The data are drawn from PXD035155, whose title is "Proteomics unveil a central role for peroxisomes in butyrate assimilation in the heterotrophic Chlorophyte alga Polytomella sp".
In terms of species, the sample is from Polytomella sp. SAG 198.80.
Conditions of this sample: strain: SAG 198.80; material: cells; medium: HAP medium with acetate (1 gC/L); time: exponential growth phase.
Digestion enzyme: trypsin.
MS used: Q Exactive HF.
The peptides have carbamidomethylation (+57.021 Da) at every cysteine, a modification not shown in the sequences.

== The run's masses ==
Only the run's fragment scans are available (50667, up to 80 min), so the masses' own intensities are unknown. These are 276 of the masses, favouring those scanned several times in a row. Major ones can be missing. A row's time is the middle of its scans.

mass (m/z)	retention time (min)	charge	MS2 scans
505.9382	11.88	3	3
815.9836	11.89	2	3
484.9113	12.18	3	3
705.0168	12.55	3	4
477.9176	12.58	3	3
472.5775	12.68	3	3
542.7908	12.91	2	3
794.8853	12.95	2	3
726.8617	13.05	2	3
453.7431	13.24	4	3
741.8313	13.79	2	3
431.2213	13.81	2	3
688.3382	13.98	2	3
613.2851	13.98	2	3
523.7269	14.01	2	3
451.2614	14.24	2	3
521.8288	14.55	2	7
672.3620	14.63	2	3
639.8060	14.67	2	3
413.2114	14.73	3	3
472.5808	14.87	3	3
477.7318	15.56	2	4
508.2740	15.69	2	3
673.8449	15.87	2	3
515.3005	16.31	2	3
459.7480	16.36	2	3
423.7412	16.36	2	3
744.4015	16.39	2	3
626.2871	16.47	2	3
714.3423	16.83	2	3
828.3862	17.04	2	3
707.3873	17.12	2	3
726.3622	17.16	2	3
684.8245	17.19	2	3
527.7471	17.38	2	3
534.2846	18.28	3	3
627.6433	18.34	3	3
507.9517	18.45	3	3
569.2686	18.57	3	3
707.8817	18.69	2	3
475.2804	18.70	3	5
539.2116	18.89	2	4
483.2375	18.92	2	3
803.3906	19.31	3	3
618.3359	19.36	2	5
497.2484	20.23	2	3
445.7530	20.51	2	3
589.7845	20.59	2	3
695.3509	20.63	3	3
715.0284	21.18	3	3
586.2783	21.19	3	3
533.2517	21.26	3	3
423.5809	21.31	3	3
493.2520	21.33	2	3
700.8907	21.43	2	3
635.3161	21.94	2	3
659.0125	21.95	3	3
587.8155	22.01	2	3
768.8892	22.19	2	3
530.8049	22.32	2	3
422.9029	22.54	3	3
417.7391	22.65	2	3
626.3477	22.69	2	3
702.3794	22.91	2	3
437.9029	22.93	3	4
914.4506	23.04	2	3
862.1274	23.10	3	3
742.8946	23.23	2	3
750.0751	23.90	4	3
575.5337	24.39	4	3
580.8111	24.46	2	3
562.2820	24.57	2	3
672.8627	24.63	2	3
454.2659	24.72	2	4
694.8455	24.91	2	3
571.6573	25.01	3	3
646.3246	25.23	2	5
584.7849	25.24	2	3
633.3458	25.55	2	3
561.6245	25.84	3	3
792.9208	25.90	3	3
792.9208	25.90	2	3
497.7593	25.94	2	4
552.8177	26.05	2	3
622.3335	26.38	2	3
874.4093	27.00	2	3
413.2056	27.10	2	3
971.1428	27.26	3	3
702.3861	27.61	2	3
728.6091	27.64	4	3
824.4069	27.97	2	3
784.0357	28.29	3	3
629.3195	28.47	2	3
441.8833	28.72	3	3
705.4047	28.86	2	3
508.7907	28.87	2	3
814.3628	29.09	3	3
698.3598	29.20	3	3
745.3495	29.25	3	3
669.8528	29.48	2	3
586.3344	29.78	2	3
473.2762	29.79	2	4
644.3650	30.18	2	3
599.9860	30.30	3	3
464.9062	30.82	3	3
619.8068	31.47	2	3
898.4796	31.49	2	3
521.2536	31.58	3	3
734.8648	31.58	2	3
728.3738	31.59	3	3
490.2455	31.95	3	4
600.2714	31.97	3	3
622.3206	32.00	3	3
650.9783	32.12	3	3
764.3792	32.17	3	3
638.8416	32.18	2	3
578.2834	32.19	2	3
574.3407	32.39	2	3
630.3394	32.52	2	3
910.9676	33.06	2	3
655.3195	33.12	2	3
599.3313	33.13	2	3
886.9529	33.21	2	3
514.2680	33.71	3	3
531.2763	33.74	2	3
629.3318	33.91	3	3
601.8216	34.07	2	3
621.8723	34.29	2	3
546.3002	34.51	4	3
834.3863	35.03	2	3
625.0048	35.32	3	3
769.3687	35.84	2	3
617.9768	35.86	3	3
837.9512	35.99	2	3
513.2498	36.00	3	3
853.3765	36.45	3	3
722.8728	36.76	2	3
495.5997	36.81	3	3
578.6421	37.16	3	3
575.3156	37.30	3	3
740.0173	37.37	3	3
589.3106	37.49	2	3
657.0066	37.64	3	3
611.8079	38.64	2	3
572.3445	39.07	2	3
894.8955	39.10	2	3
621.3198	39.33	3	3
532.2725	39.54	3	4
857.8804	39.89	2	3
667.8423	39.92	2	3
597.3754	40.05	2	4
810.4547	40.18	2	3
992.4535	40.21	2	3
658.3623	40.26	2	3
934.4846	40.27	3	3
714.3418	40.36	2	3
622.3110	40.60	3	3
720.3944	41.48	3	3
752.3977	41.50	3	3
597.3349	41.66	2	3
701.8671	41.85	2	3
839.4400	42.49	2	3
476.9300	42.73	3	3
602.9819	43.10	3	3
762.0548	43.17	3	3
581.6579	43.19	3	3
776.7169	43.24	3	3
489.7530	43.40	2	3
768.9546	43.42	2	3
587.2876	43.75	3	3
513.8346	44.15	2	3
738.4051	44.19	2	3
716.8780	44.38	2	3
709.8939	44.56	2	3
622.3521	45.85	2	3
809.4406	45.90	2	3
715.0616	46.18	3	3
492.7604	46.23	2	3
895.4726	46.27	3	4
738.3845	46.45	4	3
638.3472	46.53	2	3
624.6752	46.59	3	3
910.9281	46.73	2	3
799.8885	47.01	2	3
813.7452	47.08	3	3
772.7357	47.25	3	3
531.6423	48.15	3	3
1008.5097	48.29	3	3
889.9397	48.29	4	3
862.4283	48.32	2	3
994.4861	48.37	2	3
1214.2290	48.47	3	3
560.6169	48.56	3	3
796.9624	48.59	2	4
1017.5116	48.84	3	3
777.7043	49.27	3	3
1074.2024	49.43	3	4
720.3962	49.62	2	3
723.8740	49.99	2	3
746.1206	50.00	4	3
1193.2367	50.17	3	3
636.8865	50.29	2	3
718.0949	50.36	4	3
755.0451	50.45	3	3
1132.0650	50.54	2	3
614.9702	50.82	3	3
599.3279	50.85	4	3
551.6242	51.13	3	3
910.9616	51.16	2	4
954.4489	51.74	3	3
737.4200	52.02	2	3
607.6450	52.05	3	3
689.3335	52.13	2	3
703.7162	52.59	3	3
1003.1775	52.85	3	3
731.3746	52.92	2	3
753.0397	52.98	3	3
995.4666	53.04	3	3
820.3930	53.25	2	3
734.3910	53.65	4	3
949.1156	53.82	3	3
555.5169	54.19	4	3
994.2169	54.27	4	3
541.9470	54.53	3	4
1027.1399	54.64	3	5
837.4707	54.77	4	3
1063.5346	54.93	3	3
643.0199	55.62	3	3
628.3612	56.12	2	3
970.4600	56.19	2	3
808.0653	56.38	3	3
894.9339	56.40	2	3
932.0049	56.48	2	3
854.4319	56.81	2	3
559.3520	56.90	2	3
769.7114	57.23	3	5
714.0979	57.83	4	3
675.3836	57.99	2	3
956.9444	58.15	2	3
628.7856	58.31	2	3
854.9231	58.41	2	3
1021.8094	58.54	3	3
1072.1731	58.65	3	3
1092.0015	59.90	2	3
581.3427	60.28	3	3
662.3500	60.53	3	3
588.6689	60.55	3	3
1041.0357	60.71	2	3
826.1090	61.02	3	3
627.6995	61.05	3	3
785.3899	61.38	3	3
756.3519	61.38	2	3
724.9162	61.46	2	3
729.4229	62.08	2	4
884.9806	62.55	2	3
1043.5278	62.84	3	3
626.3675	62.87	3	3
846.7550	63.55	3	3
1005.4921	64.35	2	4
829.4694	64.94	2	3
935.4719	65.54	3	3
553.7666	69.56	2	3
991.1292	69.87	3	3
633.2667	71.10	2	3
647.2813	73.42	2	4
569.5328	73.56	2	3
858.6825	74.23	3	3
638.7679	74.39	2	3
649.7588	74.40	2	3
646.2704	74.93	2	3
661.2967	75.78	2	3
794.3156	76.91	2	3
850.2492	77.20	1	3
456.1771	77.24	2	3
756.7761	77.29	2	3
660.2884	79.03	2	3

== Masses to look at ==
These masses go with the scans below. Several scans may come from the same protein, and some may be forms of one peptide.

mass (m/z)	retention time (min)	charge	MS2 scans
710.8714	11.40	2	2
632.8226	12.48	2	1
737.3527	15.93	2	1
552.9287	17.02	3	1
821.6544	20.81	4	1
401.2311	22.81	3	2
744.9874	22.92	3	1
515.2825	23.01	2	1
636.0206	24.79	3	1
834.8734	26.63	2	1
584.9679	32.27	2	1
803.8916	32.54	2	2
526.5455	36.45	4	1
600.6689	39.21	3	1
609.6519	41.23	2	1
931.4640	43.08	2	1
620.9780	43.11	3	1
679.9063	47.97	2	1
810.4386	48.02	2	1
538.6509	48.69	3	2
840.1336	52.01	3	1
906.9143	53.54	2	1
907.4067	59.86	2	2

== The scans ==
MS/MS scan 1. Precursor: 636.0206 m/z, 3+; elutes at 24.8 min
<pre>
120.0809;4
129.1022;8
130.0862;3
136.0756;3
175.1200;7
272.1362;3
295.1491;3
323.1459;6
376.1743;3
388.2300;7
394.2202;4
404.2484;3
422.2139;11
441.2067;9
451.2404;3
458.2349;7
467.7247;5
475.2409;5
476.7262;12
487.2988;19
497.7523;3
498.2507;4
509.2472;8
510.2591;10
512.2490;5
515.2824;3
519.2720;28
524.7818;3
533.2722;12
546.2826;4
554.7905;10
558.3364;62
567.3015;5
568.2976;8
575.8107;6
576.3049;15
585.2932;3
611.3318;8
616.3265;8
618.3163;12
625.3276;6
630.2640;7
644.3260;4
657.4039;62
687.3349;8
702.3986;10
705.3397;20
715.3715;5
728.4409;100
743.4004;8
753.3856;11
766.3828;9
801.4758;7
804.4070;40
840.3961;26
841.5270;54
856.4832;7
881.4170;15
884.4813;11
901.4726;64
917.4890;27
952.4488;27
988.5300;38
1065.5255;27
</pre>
Peptide call: AGGHVSKEDALLAVAVVNR
Confidence: 0.99
Protein: Alpha-glucan water dikinase phosphohistidine-like domain-containing protein (PPAR00522_LOCUS11336, A0A7S0UXT4, Polytomella parva)
Assigned peaks: 728.4409: y7, 657.4039: y6, 558.3364: y5, 841.5270: y8, 1065.5255: b11, 952.4488: b10, 487.2988: y4, 881.4170: b9, 476.7262: b10^2, 533.2722: b11^2, 422.2139: b5, 441.2067: b9^2, 766.3828: b8, 616.3265: b13-18^2, 509.2472: b6, 175.1200: y1, 388.2300: y3, 625.3276: b13^2, 323.1459: b4, 467.7247: b10-18^2, 394.2202: a5, 295.1491: a4, 272.1362: y2-17
Probable second peptide in the scan: TTGLEGSCLALVEGDKEK, 3+, precursor 636.32. Ions: 404.2484: y3, 705.3397: y6, 804.4070: y7, 917.4890: y8, 988.5300: y9

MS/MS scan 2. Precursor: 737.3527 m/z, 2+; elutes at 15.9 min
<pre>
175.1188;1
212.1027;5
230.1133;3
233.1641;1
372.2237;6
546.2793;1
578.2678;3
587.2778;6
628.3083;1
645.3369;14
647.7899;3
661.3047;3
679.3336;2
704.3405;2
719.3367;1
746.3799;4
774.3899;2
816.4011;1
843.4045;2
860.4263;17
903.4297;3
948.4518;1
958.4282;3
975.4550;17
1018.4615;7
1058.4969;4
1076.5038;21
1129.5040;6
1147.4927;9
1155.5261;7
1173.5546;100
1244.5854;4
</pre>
Peptide call: ASAAPTDNTPLMER
Confidence: 0.99
Protein: oligopeptidase A (PPAR00522_LOCUS4570, A0A7S0UST3, Polytomella parva)
Assigned peaks: 1173.5546: y10, 1076.5038: y9, 975.4550: y8, 860.4263: y7, 645.3369: y5, 587.2778: y10^2, 212.1027: b3-18, 1058.4969: y9-18, 1244.5854: y11, 746.3799: y6, 230.1133: b3, 958.4282: y8-17, 843.4045: y7-17, 628.3083: y5-17, 175.1188: y1

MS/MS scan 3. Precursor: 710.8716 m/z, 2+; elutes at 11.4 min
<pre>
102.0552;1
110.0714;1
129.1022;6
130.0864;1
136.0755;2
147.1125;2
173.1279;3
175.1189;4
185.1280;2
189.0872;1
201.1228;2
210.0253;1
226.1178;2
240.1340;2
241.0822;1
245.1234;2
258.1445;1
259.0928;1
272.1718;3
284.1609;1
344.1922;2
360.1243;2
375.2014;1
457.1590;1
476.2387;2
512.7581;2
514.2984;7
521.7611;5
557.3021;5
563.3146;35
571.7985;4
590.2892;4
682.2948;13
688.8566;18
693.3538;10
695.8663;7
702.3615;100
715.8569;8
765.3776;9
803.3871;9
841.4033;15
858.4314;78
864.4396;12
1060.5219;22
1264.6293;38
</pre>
Peptide call: RALSEVSDTTVSR
Confidence: 0.99
Protein: Alpha-glucan water dikinase phosphohistidine-like domain-containing protein (PPAR00522_LOCUS11336, A0A7S0UXT4, Polytomella parva)
Assigned peaks: 702.3615: precursor-17^2, 858.4314: b8, 1264.6293: y12, 563.3146: y5, 1060.5219: b10, 841.4033: b8-17, 864.4396: y8, 765.3776: y7, 557.3021: b5, 521.7611: b10-18^2, 175.1189: y1, 173.1279: int LS-28, 344.1922: y3-17, 245.1234: y2-17, 201.1228: int LS, 185.1280: int AL, 102.0552: immonium E

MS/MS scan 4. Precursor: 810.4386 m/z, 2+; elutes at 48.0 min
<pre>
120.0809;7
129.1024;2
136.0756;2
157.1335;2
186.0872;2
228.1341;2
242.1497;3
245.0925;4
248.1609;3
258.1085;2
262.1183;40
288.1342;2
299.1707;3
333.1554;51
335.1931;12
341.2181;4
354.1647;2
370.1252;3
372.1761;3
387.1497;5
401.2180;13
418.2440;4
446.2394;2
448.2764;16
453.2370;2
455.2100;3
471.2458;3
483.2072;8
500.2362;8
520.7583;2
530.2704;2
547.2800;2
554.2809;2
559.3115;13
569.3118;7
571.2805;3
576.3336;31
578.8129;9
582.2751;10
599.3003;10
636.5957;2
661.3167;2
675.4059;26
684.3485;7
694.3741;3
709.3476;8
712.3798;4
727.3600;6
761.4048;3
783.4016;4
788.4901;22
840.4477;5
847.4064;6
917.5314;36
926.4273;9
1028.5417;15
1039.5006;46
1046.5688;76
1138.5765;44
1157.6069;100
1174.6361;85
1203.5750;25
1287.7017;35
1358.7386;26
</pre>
Peptide call: FNAIQEELVQLSTK
Confidence: 0.99
Protein: oligopeptidase A (PPAR00522_LOCUS4570, A0A7S0UST3, Polytomella parva)
Assigned peaks: 1157.6069: y10-17, 1174.6361: y10, 1046.5688: y9, 333.1554: b3, 262.1183: b2, 917.5314: y8, 1287.7017: y11, 576.3336: y5, 675.4059: y6, 1358.7386: y12, 788.4901: y7, 448.2764: y4, 559.3115: y5-17, 335.1931: y3, 578.8129: y10-18^2, 500.2362: int IQEE, 120.0809: immonium F, 387.1497: int QEE, 245.0925: b2-17, 418.2440: a4, 341.2181: int LVQ, 242.1497: int IQ, 299.1707: int NAI, 471.2458: int EELV, 372.1761: int EEL, 248.1609: y2, 446.2394: b4, 228.1341: int VQ, 258.1085: int QE, 129.1024: y1-18, 186.0872: int NA, 354.1647: int EEL-18

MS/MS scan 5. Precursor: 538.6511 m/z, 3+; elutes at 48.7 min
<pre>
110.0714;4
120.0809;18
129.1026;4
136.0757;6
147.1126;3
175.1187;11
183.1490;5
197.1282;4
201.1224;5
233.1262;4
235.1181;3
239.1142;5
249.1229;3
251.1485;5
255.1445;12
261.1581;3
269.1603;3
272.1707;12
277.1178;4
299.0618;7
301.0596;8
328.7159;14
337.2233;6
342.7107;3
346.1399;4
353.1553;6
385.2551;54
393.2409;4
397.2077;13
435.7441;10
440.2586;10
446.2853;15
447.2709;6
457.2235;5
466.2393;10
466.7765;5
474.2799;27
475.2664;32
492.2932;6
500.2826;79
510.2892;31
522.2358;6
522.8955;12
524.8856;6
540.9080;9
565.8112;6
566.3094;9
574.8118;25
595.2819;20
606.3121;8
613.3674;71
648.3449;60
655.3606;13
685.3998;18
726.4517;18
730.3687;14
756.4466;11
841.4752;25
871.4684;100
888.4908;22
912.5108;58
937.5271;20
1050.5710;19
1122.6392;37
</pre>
Peptide call: QIIHPLADLLDIPR
Confidence: 0.99
Protein: phosphoserine phosphatase (PPAR00522_LOCUS17024, A0A7S0V9Q1, Polytomella parva)
Assigned peaks: 871.4684: b8-17, 500.2826: y4, 613.3674: y5, 912.5108: y8, 385.2551: y3, 1122.6392: y10, 475.2664: b4-17, 510.2892: int PLADL, 474.2799: b4-18, 841.4752: y7, 888.4908: b8, 726.4517: y6, 685.3998: b6-17, 397.2077: int PLAD, 255.1445: y2-17, 272.1707: y2, 175.1187: y1, 756.4466: b7-17, 435.7441: b8-18^2, 337.2233: b3-18, 492.2932: b4, 251.1485: int IH, 110.0714: immonium H, 342.7107: b6-18^2, 235.1181: int HP

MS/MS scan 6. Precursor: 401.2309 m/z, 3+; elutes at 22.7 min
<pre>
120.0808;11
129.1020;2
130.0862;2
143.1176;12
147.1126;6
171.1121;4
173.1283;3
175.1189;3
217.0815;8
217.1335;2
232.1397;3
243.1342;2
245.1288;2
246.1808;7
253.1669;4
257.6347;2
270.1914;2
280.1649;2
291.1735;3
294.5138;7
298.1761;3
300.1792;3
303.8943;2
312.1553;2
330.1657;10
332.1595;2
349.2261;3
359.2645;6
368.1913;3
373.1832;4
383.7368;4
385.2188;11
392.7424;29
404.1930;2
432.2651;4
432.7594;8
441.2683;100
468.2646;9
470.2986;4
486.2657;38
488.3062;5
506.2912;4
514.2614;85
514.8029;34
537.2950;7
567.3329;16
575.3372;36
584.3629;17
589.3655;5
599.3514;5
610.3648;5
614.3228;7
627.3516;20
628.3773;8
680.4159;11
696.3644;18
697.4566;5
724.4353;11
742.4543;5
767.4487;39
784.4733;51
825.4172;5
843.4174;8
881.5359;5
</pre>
Peptide call: IRDELSELVK
Confidence: 0.99
Protein: Alpha-glucan water dikinase phosphohistidine-like domain-containing protein (PPAR00522_LOCUS11336, A0A7S0UXT4, Polytomella parva)
Assigned peaks: 514.2614: b4, 486.2657: a4, 575.3372: y5, 627.3516: b5, 696.3644: b6-18, 385.2188: b3, 330.1657: int ELS, 843.4174: b7, 246.1808: y2, 359.2645: y3, 147.1126: y1, 599.3514: a5, 825.4172: b7-18, 488.3062: y4, 253.1669: b2-17, 470.2986: y4-18, 368.1913: b3-17, 129.1020: y1-18, 130.0862: y1-17, 312.1553: int ELS-18, 257.6347: b4^2, 270.1914: b2

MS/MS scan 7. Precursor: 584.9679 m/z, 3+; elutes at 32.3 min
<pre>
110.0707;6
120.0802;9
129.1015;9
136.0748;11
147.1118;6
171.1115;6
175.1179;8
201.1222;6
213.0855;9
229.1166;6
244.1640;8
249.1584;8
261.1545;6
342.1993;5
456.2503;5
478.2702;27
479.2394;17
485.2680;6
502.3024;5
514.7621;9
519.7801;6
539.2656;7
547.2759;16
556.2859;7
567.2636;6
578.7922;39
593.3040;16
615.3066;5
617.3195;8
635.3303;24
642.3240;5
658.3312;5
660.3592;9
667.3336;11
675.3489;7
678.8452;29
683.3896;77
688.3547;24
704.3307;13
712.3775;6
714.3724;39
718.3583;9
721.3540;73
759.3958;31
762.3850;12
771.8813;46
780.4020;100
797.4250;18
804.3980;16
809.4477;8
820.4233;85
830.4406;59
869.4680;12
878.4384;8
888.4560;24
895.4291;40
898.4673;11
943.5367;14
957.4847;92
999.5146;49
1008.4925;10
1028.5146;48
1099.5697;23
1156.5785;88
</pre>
Peptide call: LPDASLGAAHVQDVFGR
Confidence: 0.75
Runners-up: none of these (0.25)
Assigned peaks: 957.4847: y8, 1156.5785: y11, 820.4233: y7, 721.3540: y6, 1028.5146: y9, 771.8813: y15^2, 578.7922: y11^2, 714.3724: y14^2, 678.8452: y13^2, 478.2702: y4, 635.3303: y12^2, 1099.5697: y10, 479.2394: y8^2, 547.2759: y16^3, 593.3040: y5, 704.3307: y6-17, 213.0855: int PD, 514.7621: y9^2, 120.0802: immonium F, 175.1179: y1, 110.0707: immonium H, 171.1115: int LG, 201.1222: int SL

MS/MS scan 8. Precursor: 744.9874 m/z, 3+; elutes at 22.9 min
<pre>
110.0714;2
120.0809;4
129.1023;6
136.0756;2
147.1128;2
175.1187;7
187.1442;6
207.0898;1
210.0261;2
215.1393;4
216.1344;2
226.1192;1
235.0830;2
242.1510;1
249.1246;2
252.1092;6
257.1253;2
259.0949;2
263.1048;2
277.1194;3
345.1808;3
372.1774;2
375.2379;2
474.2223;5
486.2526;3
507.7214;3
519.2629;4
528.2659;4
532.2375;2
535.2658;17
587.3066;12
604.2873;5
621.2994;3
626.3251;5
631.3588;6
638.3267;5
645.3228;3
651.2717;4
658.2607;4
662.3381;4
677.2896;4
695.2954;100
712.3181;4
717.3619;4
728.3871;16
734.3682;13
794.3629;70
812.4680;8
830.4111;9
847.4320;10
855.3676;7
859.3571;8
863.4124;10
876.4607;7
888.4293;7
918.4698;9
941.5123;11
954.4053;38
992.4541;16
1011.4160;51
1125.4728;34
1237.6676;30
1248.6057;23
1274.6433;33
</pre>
Peptide call: SKEEIFEMNNGCVCCTVR
Confidence: 0.99
Protein: CobW/HypB/UreG nucleotide-binding domain-containing protein (PPAR00522_LOCUS112, A0A7S0ULM0, Polytomella parva)
Assigned peaks: 695.2954: y5, 794.3629: y6, 1011.4160: y8, 954.4053: y7, 1125.4728: y9, 535.2658: y4, 734.3682: b6, 587.3066: b5, 863.4124: b7, 175.1187: y1, 474.2223: b4, 677.2896: y5-18, 120.0809: immonium F, 277.1194: int FE, 345.1808: b3, 375.2379: y3, 372.1774: int EEI, 249.1246: int FE-28, 216.1344: b2, 259.0949: int EE

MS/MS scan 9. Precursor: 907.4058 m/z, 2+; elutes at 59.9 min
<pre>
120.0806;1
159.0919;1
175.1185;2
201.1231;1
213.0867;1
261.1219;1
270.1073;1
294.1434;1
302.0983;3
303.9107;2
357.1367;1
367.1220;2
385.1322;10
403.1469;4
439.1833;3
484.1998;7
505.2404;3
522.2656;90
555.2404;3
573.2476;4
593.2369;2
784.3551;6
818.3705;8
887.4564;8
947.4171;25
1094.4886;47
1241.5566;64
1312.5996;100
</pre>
Peptide call: N[+0.9840]GETVAFFYFDPYSR
Confidence: 0.98
Protein: oligopeptidase A (PPAR00522_LOCUS4570, A0A7S0UST3, Polytomella parva)
Assigned peaks: 1312.5996: y10, 522.2656: y4, 1241.5566: y9, 1094.4886: y8, 947.4171: y7, 385.1322: b4-18, 484.1998: b5-18, 784.3551: y6, 403.1469: b4, 573.2476: b6, 505.2404: y4-17, 302.0983: b3, 555.2404: b6-18, 175.1185: y1, 213.0867: int DP, 201.1231: int TV, 120.0806: immonium F, 261.1219: int PY

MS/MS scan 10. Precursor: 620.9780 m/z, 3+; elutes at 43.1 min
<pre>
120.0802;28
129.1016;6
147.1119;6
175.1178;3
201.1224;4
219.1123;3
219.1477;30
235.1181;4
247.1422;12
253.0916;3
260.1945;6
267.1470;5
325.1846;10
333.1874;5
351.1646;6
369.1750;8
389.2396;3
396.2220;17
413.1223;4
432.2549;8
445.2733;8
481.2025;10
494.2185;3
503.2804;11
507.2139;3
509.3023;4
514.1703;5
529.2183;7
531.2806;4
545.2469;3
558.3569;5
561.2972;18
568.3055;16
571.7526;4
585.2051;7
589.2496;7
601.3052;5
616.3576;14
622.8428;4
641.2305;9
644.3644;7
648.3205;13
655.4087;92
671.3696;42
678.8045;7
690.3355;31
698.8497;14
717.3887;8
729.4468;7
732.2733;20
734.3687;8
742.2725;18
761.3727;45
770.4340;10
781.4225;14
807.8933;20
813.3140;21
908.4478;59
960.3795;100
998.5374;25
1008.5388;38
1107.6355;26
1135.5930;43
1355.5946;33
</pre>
Peptide call: VFFATCHDLDPLNAIK
Confidence: 0.99
Protein: Alpha-glucan water dikinase phosphohistidine-like domain-containing protein (PPAR00522_LOCUS11336, A0A7S0UXT4, Polytomella parva)
Assigned peaks: 655.4087: y6, 1135.5930: y10, 690.3355: y12-17^2, 219.1477: a2, 120.0802: immonium F, 998.5374: y9, 807.8933: y14^2, 396.2220: int PLNA, 568.3055: y10^2, 698.8497: y12^2, 648.3205: y11^2, 247.1422: b2, 481.2025: int HDLD, 325.1846: int PLN, 770.4340: y7, 734.3687: y13^2, 445.2733: y4, 260.1945: y2, 147.1119: y1, 129.1016: y1-18, 514.1703: int TCHD, 558.3569: y5, 413.1223: int CHD, 509.3023: int PLNAI

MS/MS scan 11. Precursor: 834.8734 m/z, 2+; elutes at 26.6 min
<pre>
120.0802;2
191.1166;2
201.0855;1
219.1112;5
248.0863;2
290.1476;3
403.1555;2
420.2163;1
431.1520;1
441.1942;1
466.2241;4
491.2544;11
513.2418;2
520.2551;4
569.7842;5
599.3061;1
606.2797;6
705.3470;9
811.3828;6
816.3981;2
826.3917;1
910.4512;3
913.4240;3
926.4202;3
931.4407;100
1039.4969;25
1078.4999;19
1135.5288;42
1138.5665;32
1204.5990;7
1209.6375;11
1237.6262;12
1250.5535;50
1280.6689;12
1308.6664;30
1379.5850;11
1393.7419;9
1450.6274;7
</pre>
Peptide call: FAAEN[+0.9840]GFPEVDASTGR
Confidence: 0.99
Protein: oligopeptidase A (PPAR00522_LOCUS4570, A0A7S0UST3, Polytomella parva)
Assigned peaks: 931.4407: y9, 1250.5535: y12, 1135.5288: y11, 1078.4999: y10, 491.2544: y5, 1379.5850: y13, 705.3470: y7, 1450.6274: y14, 606.2797: y6, 219.1112: b2, 466.2241: y9^2, 913.4240: y9-18, 290.1476: b3, 191.1166: a2, 120.0802: immonium F, 441.1942: int PEVD, 420.2163: y4, 201.0855: int AE

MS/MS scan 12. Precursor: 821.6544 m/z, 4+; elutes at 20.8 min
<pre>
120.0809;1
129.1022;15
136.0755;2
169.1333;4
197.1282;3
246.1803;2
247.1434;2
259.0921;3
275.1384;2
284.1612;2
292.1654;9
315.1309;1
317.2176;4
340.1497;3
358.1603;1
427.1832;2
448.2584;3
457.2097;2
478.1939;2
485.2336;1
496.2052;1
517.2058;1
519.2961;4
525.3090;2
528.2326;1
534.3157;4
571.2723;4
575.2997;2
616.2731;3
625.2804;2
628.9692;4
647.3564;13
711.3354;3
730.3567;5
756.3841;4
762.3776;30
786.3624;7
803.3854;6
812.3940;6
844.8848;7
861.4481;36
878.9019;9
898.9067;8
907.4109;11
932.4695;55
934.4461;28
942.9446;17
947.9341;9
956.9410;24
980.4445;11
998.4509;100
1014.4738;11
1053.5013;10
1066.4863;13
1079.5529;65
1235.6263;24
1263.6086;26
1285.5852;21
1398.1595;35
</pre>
Peptide call: YKPVSGTEGKEEGEGKGQGEGVFAVDQAMAVK selected as M+1
Confidence: 0.90
Protein: oligopeptidase A (PPAR00522_LOCUS4570, A0A7S0UST3, Polytomella parva)
Assigned peaks: 1079.5529: y10, 861.4481: y8, 1398.1595: y28^2, 762.3776: y7, 129.1022: y1-18, 647.3564: y6, 292.1654: b2, 169.1333: int PV-28, 571.2723: int PVSGTE, 519.2961: y5, 317.2176: y3, 259.0921: int EE, 448.2584: y4, 197.1282: int PV, 275.1384: b2-17, 247.1434: int VF, 284.1612: int PVS, 246.1803: y2, 136.0755: immonium Y, 120.0809: immonium F, 315.1309: int QGE

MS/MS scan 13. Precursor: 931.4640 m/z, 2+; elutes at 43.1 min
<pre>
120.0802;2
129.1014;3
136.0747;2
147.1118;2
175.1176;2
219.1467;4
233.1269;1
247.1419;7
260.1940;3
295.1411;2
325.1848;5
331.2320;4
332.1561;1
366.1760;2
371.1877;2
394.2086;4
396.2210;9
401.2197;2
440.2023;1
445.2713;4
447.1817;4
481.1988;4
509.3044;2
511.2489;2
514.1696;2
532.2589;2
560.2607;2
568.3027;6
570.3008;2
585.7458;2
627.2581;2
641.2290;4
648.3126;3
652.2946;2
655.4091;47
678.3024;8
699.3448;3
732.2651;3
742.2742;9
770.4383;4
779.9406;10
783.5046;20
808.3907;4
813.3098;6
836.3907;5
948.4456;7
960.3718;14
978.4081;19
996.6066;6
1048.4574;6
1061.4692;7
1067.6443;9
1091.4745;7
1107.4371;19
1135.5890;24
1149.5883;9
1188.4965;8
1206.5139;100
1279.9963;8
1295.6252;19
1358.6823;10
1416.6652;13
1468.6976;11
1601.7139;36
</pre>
Peptide call: VFFATCHDLDPLNAIK selected as M+1
Confidence: 0.99
Protein: Alpha-glucan water dikinase phosphohistidine-like domain-containing protein (PPAR00522_LOCUS11336, A0A7S0UXT4, Polytomella parva)
Assigned peaks: 1206.5139: b10, 655.4091: y6, 1601.7139: b14, 1135.5890: y10, 1295.6252: y11, 978.4081: b8, 1416.6652: b12, 396.2210: int PLNA, 1188.4965: b10-18, 247.1419: b2, 1091.4745: b9, 568.3027: y10^2, 325.1848: int PLN, 219.1467: a2, 394.2086: b3, 770.4383: y7, 445.2713: y4, 481.1988: int HDLD, 331.2320: y3, 648.3126: y11^2, 260.1940: y2, 129.1014: y1-18, 652.2946: b11^2, 509.3044: int PLNAI, 120.0802: immonium F, 147.1118: y1, 366.1760: int FFA, 295.1411: int FF, 514.1696: int TCHD

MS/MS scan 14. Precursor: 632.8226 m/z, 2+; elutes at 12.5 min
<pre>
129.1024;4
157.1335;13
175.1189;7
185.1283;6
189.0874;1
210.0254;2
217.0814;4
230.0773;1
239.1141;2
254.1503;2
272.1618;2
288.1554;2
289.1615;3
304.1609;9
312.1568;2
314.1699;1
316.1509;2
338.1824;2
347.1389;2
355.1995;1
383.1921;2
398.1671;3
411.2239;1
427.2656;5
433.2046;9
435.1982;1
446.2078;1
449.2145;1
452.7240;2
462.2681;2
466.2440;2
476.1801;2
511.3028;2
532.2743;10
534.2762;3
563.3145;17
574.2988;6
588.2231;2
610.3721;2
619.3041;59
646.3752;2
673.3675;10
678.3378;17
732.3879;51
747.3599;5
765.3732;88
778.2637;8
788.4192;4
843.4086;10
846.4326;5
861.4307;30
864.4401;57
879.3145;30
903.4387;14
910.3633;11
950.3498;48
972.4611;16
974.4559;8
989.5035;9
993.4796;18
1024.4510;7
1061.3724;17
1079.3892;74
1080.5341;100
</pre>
Relative to scan 3, this peptide measures about 156.10 Da lighter. The peaks in common include that scan's y1, y5, y7 and y8.
Peptide call: ALSEVSDTTVSR
Confidence: 0.99
Protein: Alpha-glucan water dikinase phosphohistidine-like domain-containing protein (PPAR00522_LOCUS11336, A0A7S0UXT4, Polytomella parva)
Assigned peaks: 1080.5341: y10, 765.3732: y7, 864.4401: y8, 993.4796: y9, 563.3145: y5, 678.3378: y6, 157.1335: a2, 175.1189: y1, 185.1283: b2, 747.3599: y7-18, 846.4326: y8-18, 217.0814: int SE, 383.1921: y7^2, 462.2681: y4, 288.1554: int TVS, 316.1509: int SEV, 272.1618: b3, 254.1503: b3-18, 189.0874: int SE-28

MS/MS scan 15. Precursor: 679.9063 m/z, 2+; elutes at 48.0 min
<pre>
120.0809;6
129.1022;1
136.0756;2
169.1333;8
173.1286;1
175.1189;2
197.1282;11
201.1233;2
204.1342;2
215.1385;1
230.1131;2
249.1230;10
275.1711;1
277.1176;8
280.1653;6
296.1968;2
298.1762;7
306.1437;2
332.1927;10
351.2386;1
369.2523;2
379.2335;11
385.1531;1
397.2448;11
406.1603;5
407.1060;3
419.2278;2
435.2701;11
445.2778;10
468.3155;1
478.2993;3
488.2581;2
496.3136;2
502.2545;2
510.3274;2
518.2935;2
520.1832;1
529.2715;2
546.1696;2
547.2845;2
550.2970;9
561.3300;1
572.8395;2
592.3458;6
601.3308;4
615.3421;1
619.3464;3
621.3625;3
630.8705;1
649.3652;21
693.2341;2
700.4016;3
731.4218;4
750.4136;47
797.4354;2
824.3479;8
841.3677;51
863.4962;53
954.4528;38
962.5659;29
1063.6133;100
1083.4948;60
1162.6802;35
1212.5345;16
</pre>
Peptide call: VPVTVITGFLGAGK
Confidence: 0.99
Protein: CobW/HypB/UreG nucleotide-binding domain-containing protein (PPAR00522_LOCUS112, A0A7S0ULM0, Polytomella parva)
Assigned peaks: 1063.6133: y11, 863.4962: y9, 750.4136: y8, 1162.6802: y12, 962.5659: y10, 649.3652: y7, 197.1282: b2, 379.2335: b4-18, 397.2448: b4, 332.1927: y4, 445.2778: y5, 169.1333: a2, 298.1762: int PVT, 120.0809: immonium F, 592.3458: y6, 280.1653: int PVT-18, 621.3625: y13-18^2, 478.2993: b5-18, 296.1968: b3, 201.1233: int VT, 369.2523: a4, 419.2278: int ITGF, 306.1437: int TGF, 204.1342: y2, 510.3274: int PVTVI, 496.3136: b5, 572.8395: y12-18^2, 468.3155: a5, 215.1385: int IT, 275.1711: y3, 129.1022: y1-18, 173.1286: int VT-28
Probable second peptide in the scan: FEELCMDLFR, 2+, precursor 680.31. Ions: 175.1189: y1, 277.1176: b2, 406.1603: b3, 435.2701: y3, 550.2970: y4, 841.3677: y6, 954.4528: y7, 1083.4948: y8, 1212.5345: y9

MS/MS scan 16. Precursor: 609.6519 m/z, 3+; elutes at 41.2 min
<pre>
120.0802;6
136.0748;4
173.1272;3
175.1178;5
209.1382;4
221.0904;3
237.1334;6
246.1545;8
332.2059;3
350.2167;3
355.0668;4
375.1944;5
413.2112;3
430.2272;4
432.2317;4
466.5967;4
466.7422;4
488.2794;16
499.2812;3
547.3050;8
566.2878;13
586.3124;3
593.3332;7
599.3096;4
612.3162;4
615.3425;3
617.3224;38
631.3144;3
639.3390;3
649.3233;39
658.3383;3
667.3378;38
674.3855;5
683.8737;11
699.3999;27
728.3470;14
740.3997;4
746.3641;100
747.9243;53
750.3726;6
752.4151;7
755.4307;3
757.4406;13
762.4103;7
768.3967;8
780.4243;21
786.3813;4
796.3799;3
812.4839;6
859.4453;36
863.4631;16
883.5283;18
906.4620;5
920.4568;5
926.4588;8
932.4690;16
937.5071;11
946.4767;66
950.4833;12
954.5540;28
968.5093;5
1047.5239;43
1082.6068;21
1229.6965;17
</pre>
Peptide call: HVLSETLTSIEELEAR
Confidence: 0.99
Protein: oligopeptidase A (PPAR00522_LOCUS4570, A0A7S0UST3, Polytomella parva)
Assigned peaks: 746.3641: y6, 946.4767: y8, 1047.5239: y9, 649.3233: b6-18, 617.3224: y5, 667.3378: b6, 859.4453: y7, 780.4243: b7, 863.4631: b8-18, 488.2794: y4, 728.3470: y6-18, 566.2878: b5, 950.4833: b9-18, 246.1545: y2, 762.4103: b7-18, 237.1334: b2, 375.1944: y3, 175.1178: y1, 430.2272: y7^2, 209.1382: a2, 599.3096: y5-18, 432.2317: b8-18^2, 332.2059: b3-18, 350.2167: b3, 639.3390: a6

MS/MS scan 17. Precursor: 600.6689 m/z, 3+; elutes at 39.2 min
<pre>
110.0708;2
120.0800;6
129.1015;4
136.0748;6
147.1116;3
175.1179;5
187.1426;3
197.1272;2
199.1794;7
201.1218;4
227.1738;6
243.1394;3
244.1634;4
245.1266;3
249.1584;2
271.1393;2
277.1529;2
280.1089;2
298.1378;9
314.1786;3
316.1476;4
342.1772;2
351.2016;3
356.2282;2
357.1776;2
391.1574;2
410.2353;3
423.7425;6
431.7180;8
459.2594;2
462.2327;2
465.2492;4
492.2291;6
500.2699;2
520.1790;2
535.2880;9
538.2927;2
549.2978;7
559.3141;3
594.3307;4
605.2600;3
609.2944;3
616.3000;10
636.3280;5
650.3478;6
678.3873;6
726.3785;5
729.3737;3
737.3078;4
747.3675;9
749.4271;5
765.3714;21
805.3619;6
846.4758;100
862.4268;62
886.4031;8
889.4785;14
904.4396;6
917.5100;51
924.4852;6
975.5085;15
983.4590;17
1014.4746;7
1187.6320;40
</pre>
Peptide call: DTVLALGGGVAPAEVFKR
Confidence: 0.90
Protein: oligopeptidase A (PPAR00522_LOCUS4570, A0A7S0UST3, Polytomella parva)
Assigned peaks: 846.4758: y7, 917.5100: y8, 1187.6320: y12, 298.1378: b3-18, 120.0800: immonium F, 423.7425: y7^2, 678.3873: y5, 175.1179: y1, 749.4271: y6, 594.3307: y12^2, 316.1476: b3, 201.1218: int TV, 271.1393: int GGGV, 500.2699: b5, 459.2594: y8^2

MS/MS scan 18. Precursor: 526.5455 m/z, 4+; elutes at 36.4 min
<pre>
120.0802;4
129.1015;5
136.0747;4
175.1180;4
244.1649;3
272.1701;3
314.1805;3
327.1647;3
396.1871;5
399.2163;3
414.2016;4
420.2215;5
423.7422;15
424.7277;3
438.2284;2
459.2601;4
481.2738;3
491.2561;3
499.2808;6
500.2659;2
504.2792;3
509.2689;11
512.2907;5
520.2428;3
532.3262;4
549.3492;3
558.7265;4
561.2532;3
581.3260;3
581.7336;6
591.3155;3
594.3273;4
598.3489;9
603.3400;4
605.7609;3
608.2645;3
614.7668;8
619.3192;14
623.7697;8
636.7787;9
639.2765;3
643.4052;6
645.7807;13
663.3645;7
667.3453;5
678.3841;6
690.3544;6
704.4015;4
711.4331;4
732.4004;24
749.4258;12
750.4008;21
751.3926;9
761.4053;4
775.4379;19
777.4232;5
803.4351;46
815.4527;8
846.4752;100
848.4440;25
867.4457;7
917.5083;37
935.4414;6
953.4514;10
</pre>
Compared with scan 17, the neutral mass is about 303.17 Da heavier. Recurring here: that scan's y1, y5, y6, y7, y7^2, y8, y8^2 and y12^2. Moved by the same mass: that scan's b3 to 619.3192 (b5 here), b5 to 803.4351 (b7 here).
Peptide call: FRDTVLALGGGVAPAEVFKR
Confidence: 0.99
Protein: oligopeptidase A (PPAR00522_LOCUS4570, A0A7S0UST3, Polytomella parva)
Assigned peaks: 846.4752: y7, 803.4351: b7, 917.5083: y8, 732.4004: b6, 775.4379: a7, 423.7422: y7^2, 619.3192: b5, 749.4258: y6, 678.3841: y5, 120.0802: immonium F, 594.3273: y12^2, 459.2601: y8^2, 704.4015: a6, 532.3262: y4-17, 175.1180: y1, 549.3492: y4, 504.2792: int EVFK, 520.2428: b4

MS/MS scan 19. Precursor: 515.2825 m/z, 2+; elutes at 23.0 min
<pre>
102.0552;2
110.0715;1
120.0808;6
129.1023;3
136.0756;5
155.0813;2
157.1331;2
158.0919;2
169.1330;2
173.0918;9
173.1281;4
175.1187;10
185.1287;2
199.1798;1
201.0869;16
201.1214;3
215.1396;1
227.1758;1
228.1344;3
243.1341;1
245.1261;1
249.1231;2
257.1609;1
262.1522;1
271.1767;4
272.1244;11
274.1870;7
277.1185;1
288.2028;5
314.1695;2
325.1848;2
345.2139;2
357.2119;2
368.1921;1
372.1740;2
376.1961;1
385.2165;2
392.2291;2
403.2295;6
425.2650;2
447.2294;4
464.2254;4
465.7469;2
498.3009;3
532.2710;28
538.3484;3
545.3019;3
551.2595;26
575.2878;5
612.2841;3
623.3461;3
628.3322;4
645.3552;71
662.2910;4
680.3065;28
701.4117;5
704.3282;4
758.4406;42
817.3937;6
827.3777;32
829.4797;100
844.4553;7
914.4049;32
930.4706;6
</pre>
Peptide call: AEALLEEVR
Confidence: 0.99
Protein: oligopeptidase A (PPAR00522_LOCUS4570, A0A7S0UST3, Polytomella parva)
Assigned peaks: 829.4797: y7, 645.3552: y5, 758.4406: y6, 532.2710: y4, 201.0869: b2, 272.1244: b3, 175.1187: y1, 173.0918: a2, 274.1870: y2, 403.2295: y3, 628.3322: y5-17, 372.1740: int LEE, 314.1695: int EAL, 185.1287: int AL, 385.2165: y3-18, 157.1331: int AL-28, 158.0919: y1-17, 102.0552: immonium E, 199.1798: int LL-28, 215.1396: int LE-28, 257.1609: y2-17, 243.1341: int LE, 227.1758: int LL

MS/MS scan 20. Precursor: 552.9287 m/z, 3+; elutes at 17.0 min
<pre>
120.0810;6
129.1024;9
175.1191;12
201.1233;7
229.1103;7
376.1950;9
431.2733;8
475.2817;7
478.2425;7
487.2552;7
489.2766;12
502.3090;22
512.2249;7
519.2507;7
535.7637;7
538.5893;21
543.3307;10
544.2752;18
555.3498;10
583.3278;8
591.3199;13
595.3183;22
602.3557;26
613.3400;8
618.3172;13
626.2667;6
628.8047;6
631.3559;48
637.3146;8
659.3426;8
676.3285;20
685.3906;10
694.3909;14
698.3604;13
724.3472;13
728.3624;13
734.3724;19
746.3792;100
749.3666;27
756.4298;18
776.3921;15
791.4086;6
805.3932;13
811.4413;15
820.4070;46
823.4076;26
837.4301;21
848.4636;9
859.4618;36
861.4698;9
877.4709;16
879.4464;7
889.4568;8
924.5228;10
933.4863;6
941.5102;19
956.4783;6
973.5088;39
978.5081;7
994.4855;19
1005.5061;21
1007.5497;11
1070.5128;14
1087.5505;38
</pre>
Peptide call: DGPNWNNLDEAQKR
Confidence: 0.99
Protein: oligopeptidase A (PPAR00522_LOCUS4570, A0A7S0UST3, Polytomella parva)
Assigned peaks: 746.3792: y6, 631.3559: y5, 973.5088: y8, 1087.5505: y9, 859.4618: y7, 502.3090: y4, 544.2752: y9^2, 1070.5128: y9-17, 728.3624: y6-18, 175.1191: y1, 637.3146: y10^2, 613.3400: y5-18, 431.2733: y3, 487.2552: y8^2, 535.7637: y9-17^2, 512.2249: int PNWN, 956.4783: y8-17, 628.8047: y10-17^2, 626.2667: int PNWNN

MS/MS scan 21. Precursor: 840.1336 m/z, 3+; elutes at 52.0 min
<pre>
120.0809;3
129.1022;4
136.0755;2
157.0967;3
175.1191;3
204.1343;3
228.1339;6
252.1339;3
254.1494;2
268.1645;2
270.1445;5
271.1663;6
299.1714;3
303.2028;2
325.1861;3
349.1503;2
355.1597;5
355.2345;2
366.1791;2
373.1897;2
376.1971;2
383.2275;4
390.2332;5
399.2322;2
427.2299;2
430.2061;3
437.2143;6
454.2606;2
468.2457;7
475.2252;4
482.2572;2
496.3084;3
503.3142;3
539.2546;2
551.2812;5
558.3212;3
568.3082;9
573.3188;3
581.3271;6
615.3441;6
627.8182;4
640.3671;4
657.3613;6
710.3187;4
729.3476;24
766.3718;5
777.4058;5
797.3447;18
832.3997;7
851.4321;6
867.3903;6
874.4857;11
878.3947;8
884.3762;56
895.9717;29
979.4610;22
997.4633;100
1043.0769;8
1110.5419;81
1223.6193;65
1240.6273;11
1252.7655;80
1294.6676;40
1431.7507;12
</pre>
Peptide call: GVAAAGFGAAAFM[+15.9949]KPLLQNLALSVGK
Confidence: 0.90
Protein: Alpha-glucan water dikinase phosphohistidine-like domain-containing protein (PPAR00522_LOCUS11336, A0A7S0UXT4, Polytomella parva)
Assigned peaks: 1252.7655: y12, 228.1339: b3, 390.2332: y4, 129.1022: a2, 299.1714: b4, 157.0967: b2, 120.0809: immonium F, 204.1343: y2, 503.3142: y5, 427.2299: b6, 399.2322: a6, 303.2028: y3
Probable second peptide in the scan: ANPTALLLSSCMMLR, 2+, precursor 839.43. Ions: 175.1191: y1, 568.3082: b6, 710.3187: y5, 797.3447: y6, 884.3762: y7, 997.4633: y8, 1110.5419: y9, 1294.6676: y11

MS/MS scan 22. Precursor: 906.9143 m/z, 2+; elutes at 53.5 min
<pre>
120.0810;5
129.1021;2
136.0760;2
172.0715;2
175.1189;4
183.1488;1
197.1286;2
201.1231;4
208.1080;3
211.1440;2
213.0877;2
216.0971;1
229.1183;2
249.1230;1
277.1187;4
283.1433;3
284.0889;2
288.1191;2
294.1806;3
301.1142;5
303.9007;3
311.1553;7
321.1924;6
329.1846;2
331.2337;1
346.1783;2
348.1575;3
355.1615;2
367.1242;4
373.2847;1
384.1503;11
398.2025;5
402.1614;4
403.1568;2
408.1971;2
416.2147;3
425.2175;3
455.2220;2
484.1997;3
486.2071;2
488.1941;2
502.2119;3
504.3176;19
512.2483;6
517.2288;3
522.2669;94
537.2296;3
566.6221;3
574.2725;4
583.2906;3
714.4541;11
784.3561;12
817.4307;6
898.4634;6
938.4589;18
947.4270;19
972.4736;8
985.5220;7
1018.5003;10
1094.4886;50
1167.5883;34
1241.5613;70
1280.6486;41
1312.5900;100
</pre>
Relative to scan 9, this peptide measures about 0.98 Da lighter. Shared peaks include scan 9's y1, y4, y6, y7, y8, y9 and y10. Moved by the same mass: scan 9's b3 to 301.1142, b4 to 402.1614.
Peptide call: NGETVAFFYFDPYSR
Confidence: 0.99
Protein: oligopeptidase A (PPAR00522_LOCUS4570, A0A7S0UST3, Polytomella parva)
Assigned peaks: 1312.5900: y10, 522.2669: y4, 1241.5613: y9, 1094.4886: y8, 947.4270: y7, 784.3561: y6, 384.1503: b4-18, 301.1142: b3, 120.0810: immonium F, 402.1614: b4, 201.1231: int TV, 175.1189: y1, 348.1575: int PYS, 425.2175: y3, 484.1997: b5-17, 288.1191: int GET, 136.0760: immonium Y, 284.0889: b3-17, 172.0715: b2, 213.0877: int DP

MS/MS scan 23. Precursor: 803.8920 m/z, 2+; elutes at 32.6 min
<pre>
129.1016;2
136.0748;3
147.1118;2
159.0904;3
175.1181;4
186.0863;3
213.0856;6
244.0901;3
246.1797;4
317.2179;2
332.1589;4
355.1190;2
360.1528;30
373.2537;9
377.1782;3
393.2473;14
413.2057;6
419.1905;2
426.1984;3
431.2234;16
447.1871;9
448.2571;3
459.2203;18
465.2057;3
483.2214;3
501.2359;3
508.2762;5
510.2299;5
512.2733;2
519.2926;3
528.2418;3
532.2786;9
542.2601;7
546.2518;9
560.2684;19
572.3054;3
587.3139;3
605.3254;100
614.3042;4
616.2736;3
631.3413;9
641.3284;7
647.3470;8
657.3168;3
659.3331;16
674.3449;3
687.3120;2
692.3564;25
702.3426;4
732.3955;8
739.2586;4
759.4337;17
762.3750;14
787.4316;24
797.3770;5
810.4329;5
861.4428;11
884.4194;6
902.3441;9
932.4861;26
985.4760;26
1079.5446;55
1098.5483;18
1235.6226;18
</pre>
Peptide call: GQGEGVFAVDQAMAVK
Confidence: 0.99
Protein: oligopeptidase A (PPAR00522_LOCUS4570, A0A7S0UST3, Polytomella parva)
Assigned peaks: 1079.5446: y10, 932.4861: y9, 1235.6226: y12, 431.2234: y8^2, 762.3750: y7, 861.4428: y8, 647.3470: y6, 510.2299: b6-18, 702.3426: y14-18^2, 246.1797: y2, 244.0901: int GEG, 448.2571: y4, 528.2418: b6, 186.0863: b2, 519.2926: y5, 355.1190: b4-17, 129.1016: y1-18, 147.1118: y1, 317.2179: y3

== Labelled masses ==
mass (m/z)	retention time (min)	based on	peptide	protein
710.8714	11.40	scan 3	RALSEVSDTTVSR	Alpha-glucan water dikinase phosphohistidine-like domain-containing protein (A0A7S0UXT4)
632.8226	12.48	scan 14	ALSEVSDTTVSR	Alpha-glucan water dikinase phosphohistidine-like domain-containing protein (A0A7S0UXT4)
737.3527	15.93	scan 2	ASAAPTDNTPLMER	oligopeptidase A (A0A7S0UST3)
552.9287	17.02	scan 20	DGPNWNNLDEAQKR	oligopeptidase A (A0A7S0UST3)
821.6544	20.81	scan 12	YKPVSGTEGKEEGEGKGQGEGVFAVDQAMAVK selected as M+1	oligopeptidase A (A0A7S0UST3)
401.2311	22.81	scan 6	IRDELSELVK	Alpha-glucan water dikinase phosphohistidine-like domain-containing protein (A0A7S0UXT4)
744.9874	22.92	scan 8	SKEEIFEMNNGCVCCTVR	CobW/HypB/UreG nucleotide-binding domain-containing protein (A0A7S0ULM0)
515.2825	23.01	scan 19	AEALLEEVR	oligopeptidase A (A0A7S0UST3)
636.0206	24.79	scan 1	AGGHVSKEDALLAVAVVNR	Alpha-glucan water dikinase phosphohistidine-like domain-containing protein (A0A7S0UXT4)
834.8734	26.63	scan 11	FAAEN[+0.9840]GFPEVDASTGR	oligopeptidase A (A0A7S0UST3)
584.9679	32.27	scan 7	LPDASLGAAHVQDVFGR (uncertain)	-
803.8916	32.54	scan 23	GQGEGVFAVDQAMAVK	oligopeptidase A (A0A7S0UST3)
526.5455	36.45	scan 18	FRDTVLALGGGVAPAEVFKR	oligopeptidase A (A0A7S0UST3)
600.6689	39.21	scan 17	DTVLALGGGVAPAEVFKR	oligopeptidase A (A0A7S0UST3)
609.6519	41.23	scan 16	HVLSETLTSIEELEAR	oligopeptidase A (A0A7S0UST3)
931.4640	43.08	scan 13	VFFATCHDLDPLNAIK selected as M+1	Alpha-glucan water dikinase phosphohistidine-like domain-containing protein (A0A7S0UXT4)
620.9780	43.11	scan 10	VFFATCHDLDPLNAIK	Alpha-glucan water dikinase phosphohistidine-like domain-containing protein (A0A7S0UXT4)
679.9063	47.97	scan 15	VPVTVITGFLGAGK	CobW/HypB/UreG nucleotide-binding domain-containing protein (A0A7S0ULM0)
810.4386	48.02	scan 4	FNAIQEELVQLSTK	oligopeptidase A (A0A7S0UST3)
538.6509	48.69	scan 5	QIIHPLADLLDIPR	phosphoserine phosphatase (A0A7S0V9Q1)
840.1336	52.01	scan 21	GVAAAGFGAAAFM[+15.9949]KPLLQNLALSVGK	Alpha-glucan water dikinase phosphohistidine-like domain-containing protein (A0A7S0UXT4)
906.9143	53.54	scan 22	NGETVAFFYFDPYSR	oligopeptidase A (A0A7S0UST3)
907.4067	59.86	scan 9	N[+0.9840]GETVAFFYFDPYSR	oligopeptidase A (A0A7S0UST3)

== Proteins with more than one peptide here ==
- Scans 1, 3, 6, 10, 13, 14 and 21: 6 peptides of Alpha-glucan water dikinase phosphohistidine-like domain-containing protein (PPAR00522_LOCUS11336, A0A7S0UXT4, Polytomella parva). These scans cover residues 5-30, 50-68, 71-83, 209-224 and 358-367 of its 396 residues.
- Scans 2, 4, 9, 11, 12, 16, 17, 18, 19, 20, 22 and 23: 11 peptides of oligopeptidase A (PPAR00522_LOCUS4570, A0A7S0UST3, Polytomella parva). These scans cover residues 110-125, 200-213, 237-250, 335-348, 380-388, 405-420, 494-508, 663-694 and 757-776 of its 800 residues.
- Scans 8 and 15: 2 peptides of CobW/HypB/UreG nucleotide-binding domain-containing protein (PPAR00522_LOCUS112, A0A7S0ULM0, Polytomella parva). These scans cover residues 13-26 and 62-79 of its 286 residues.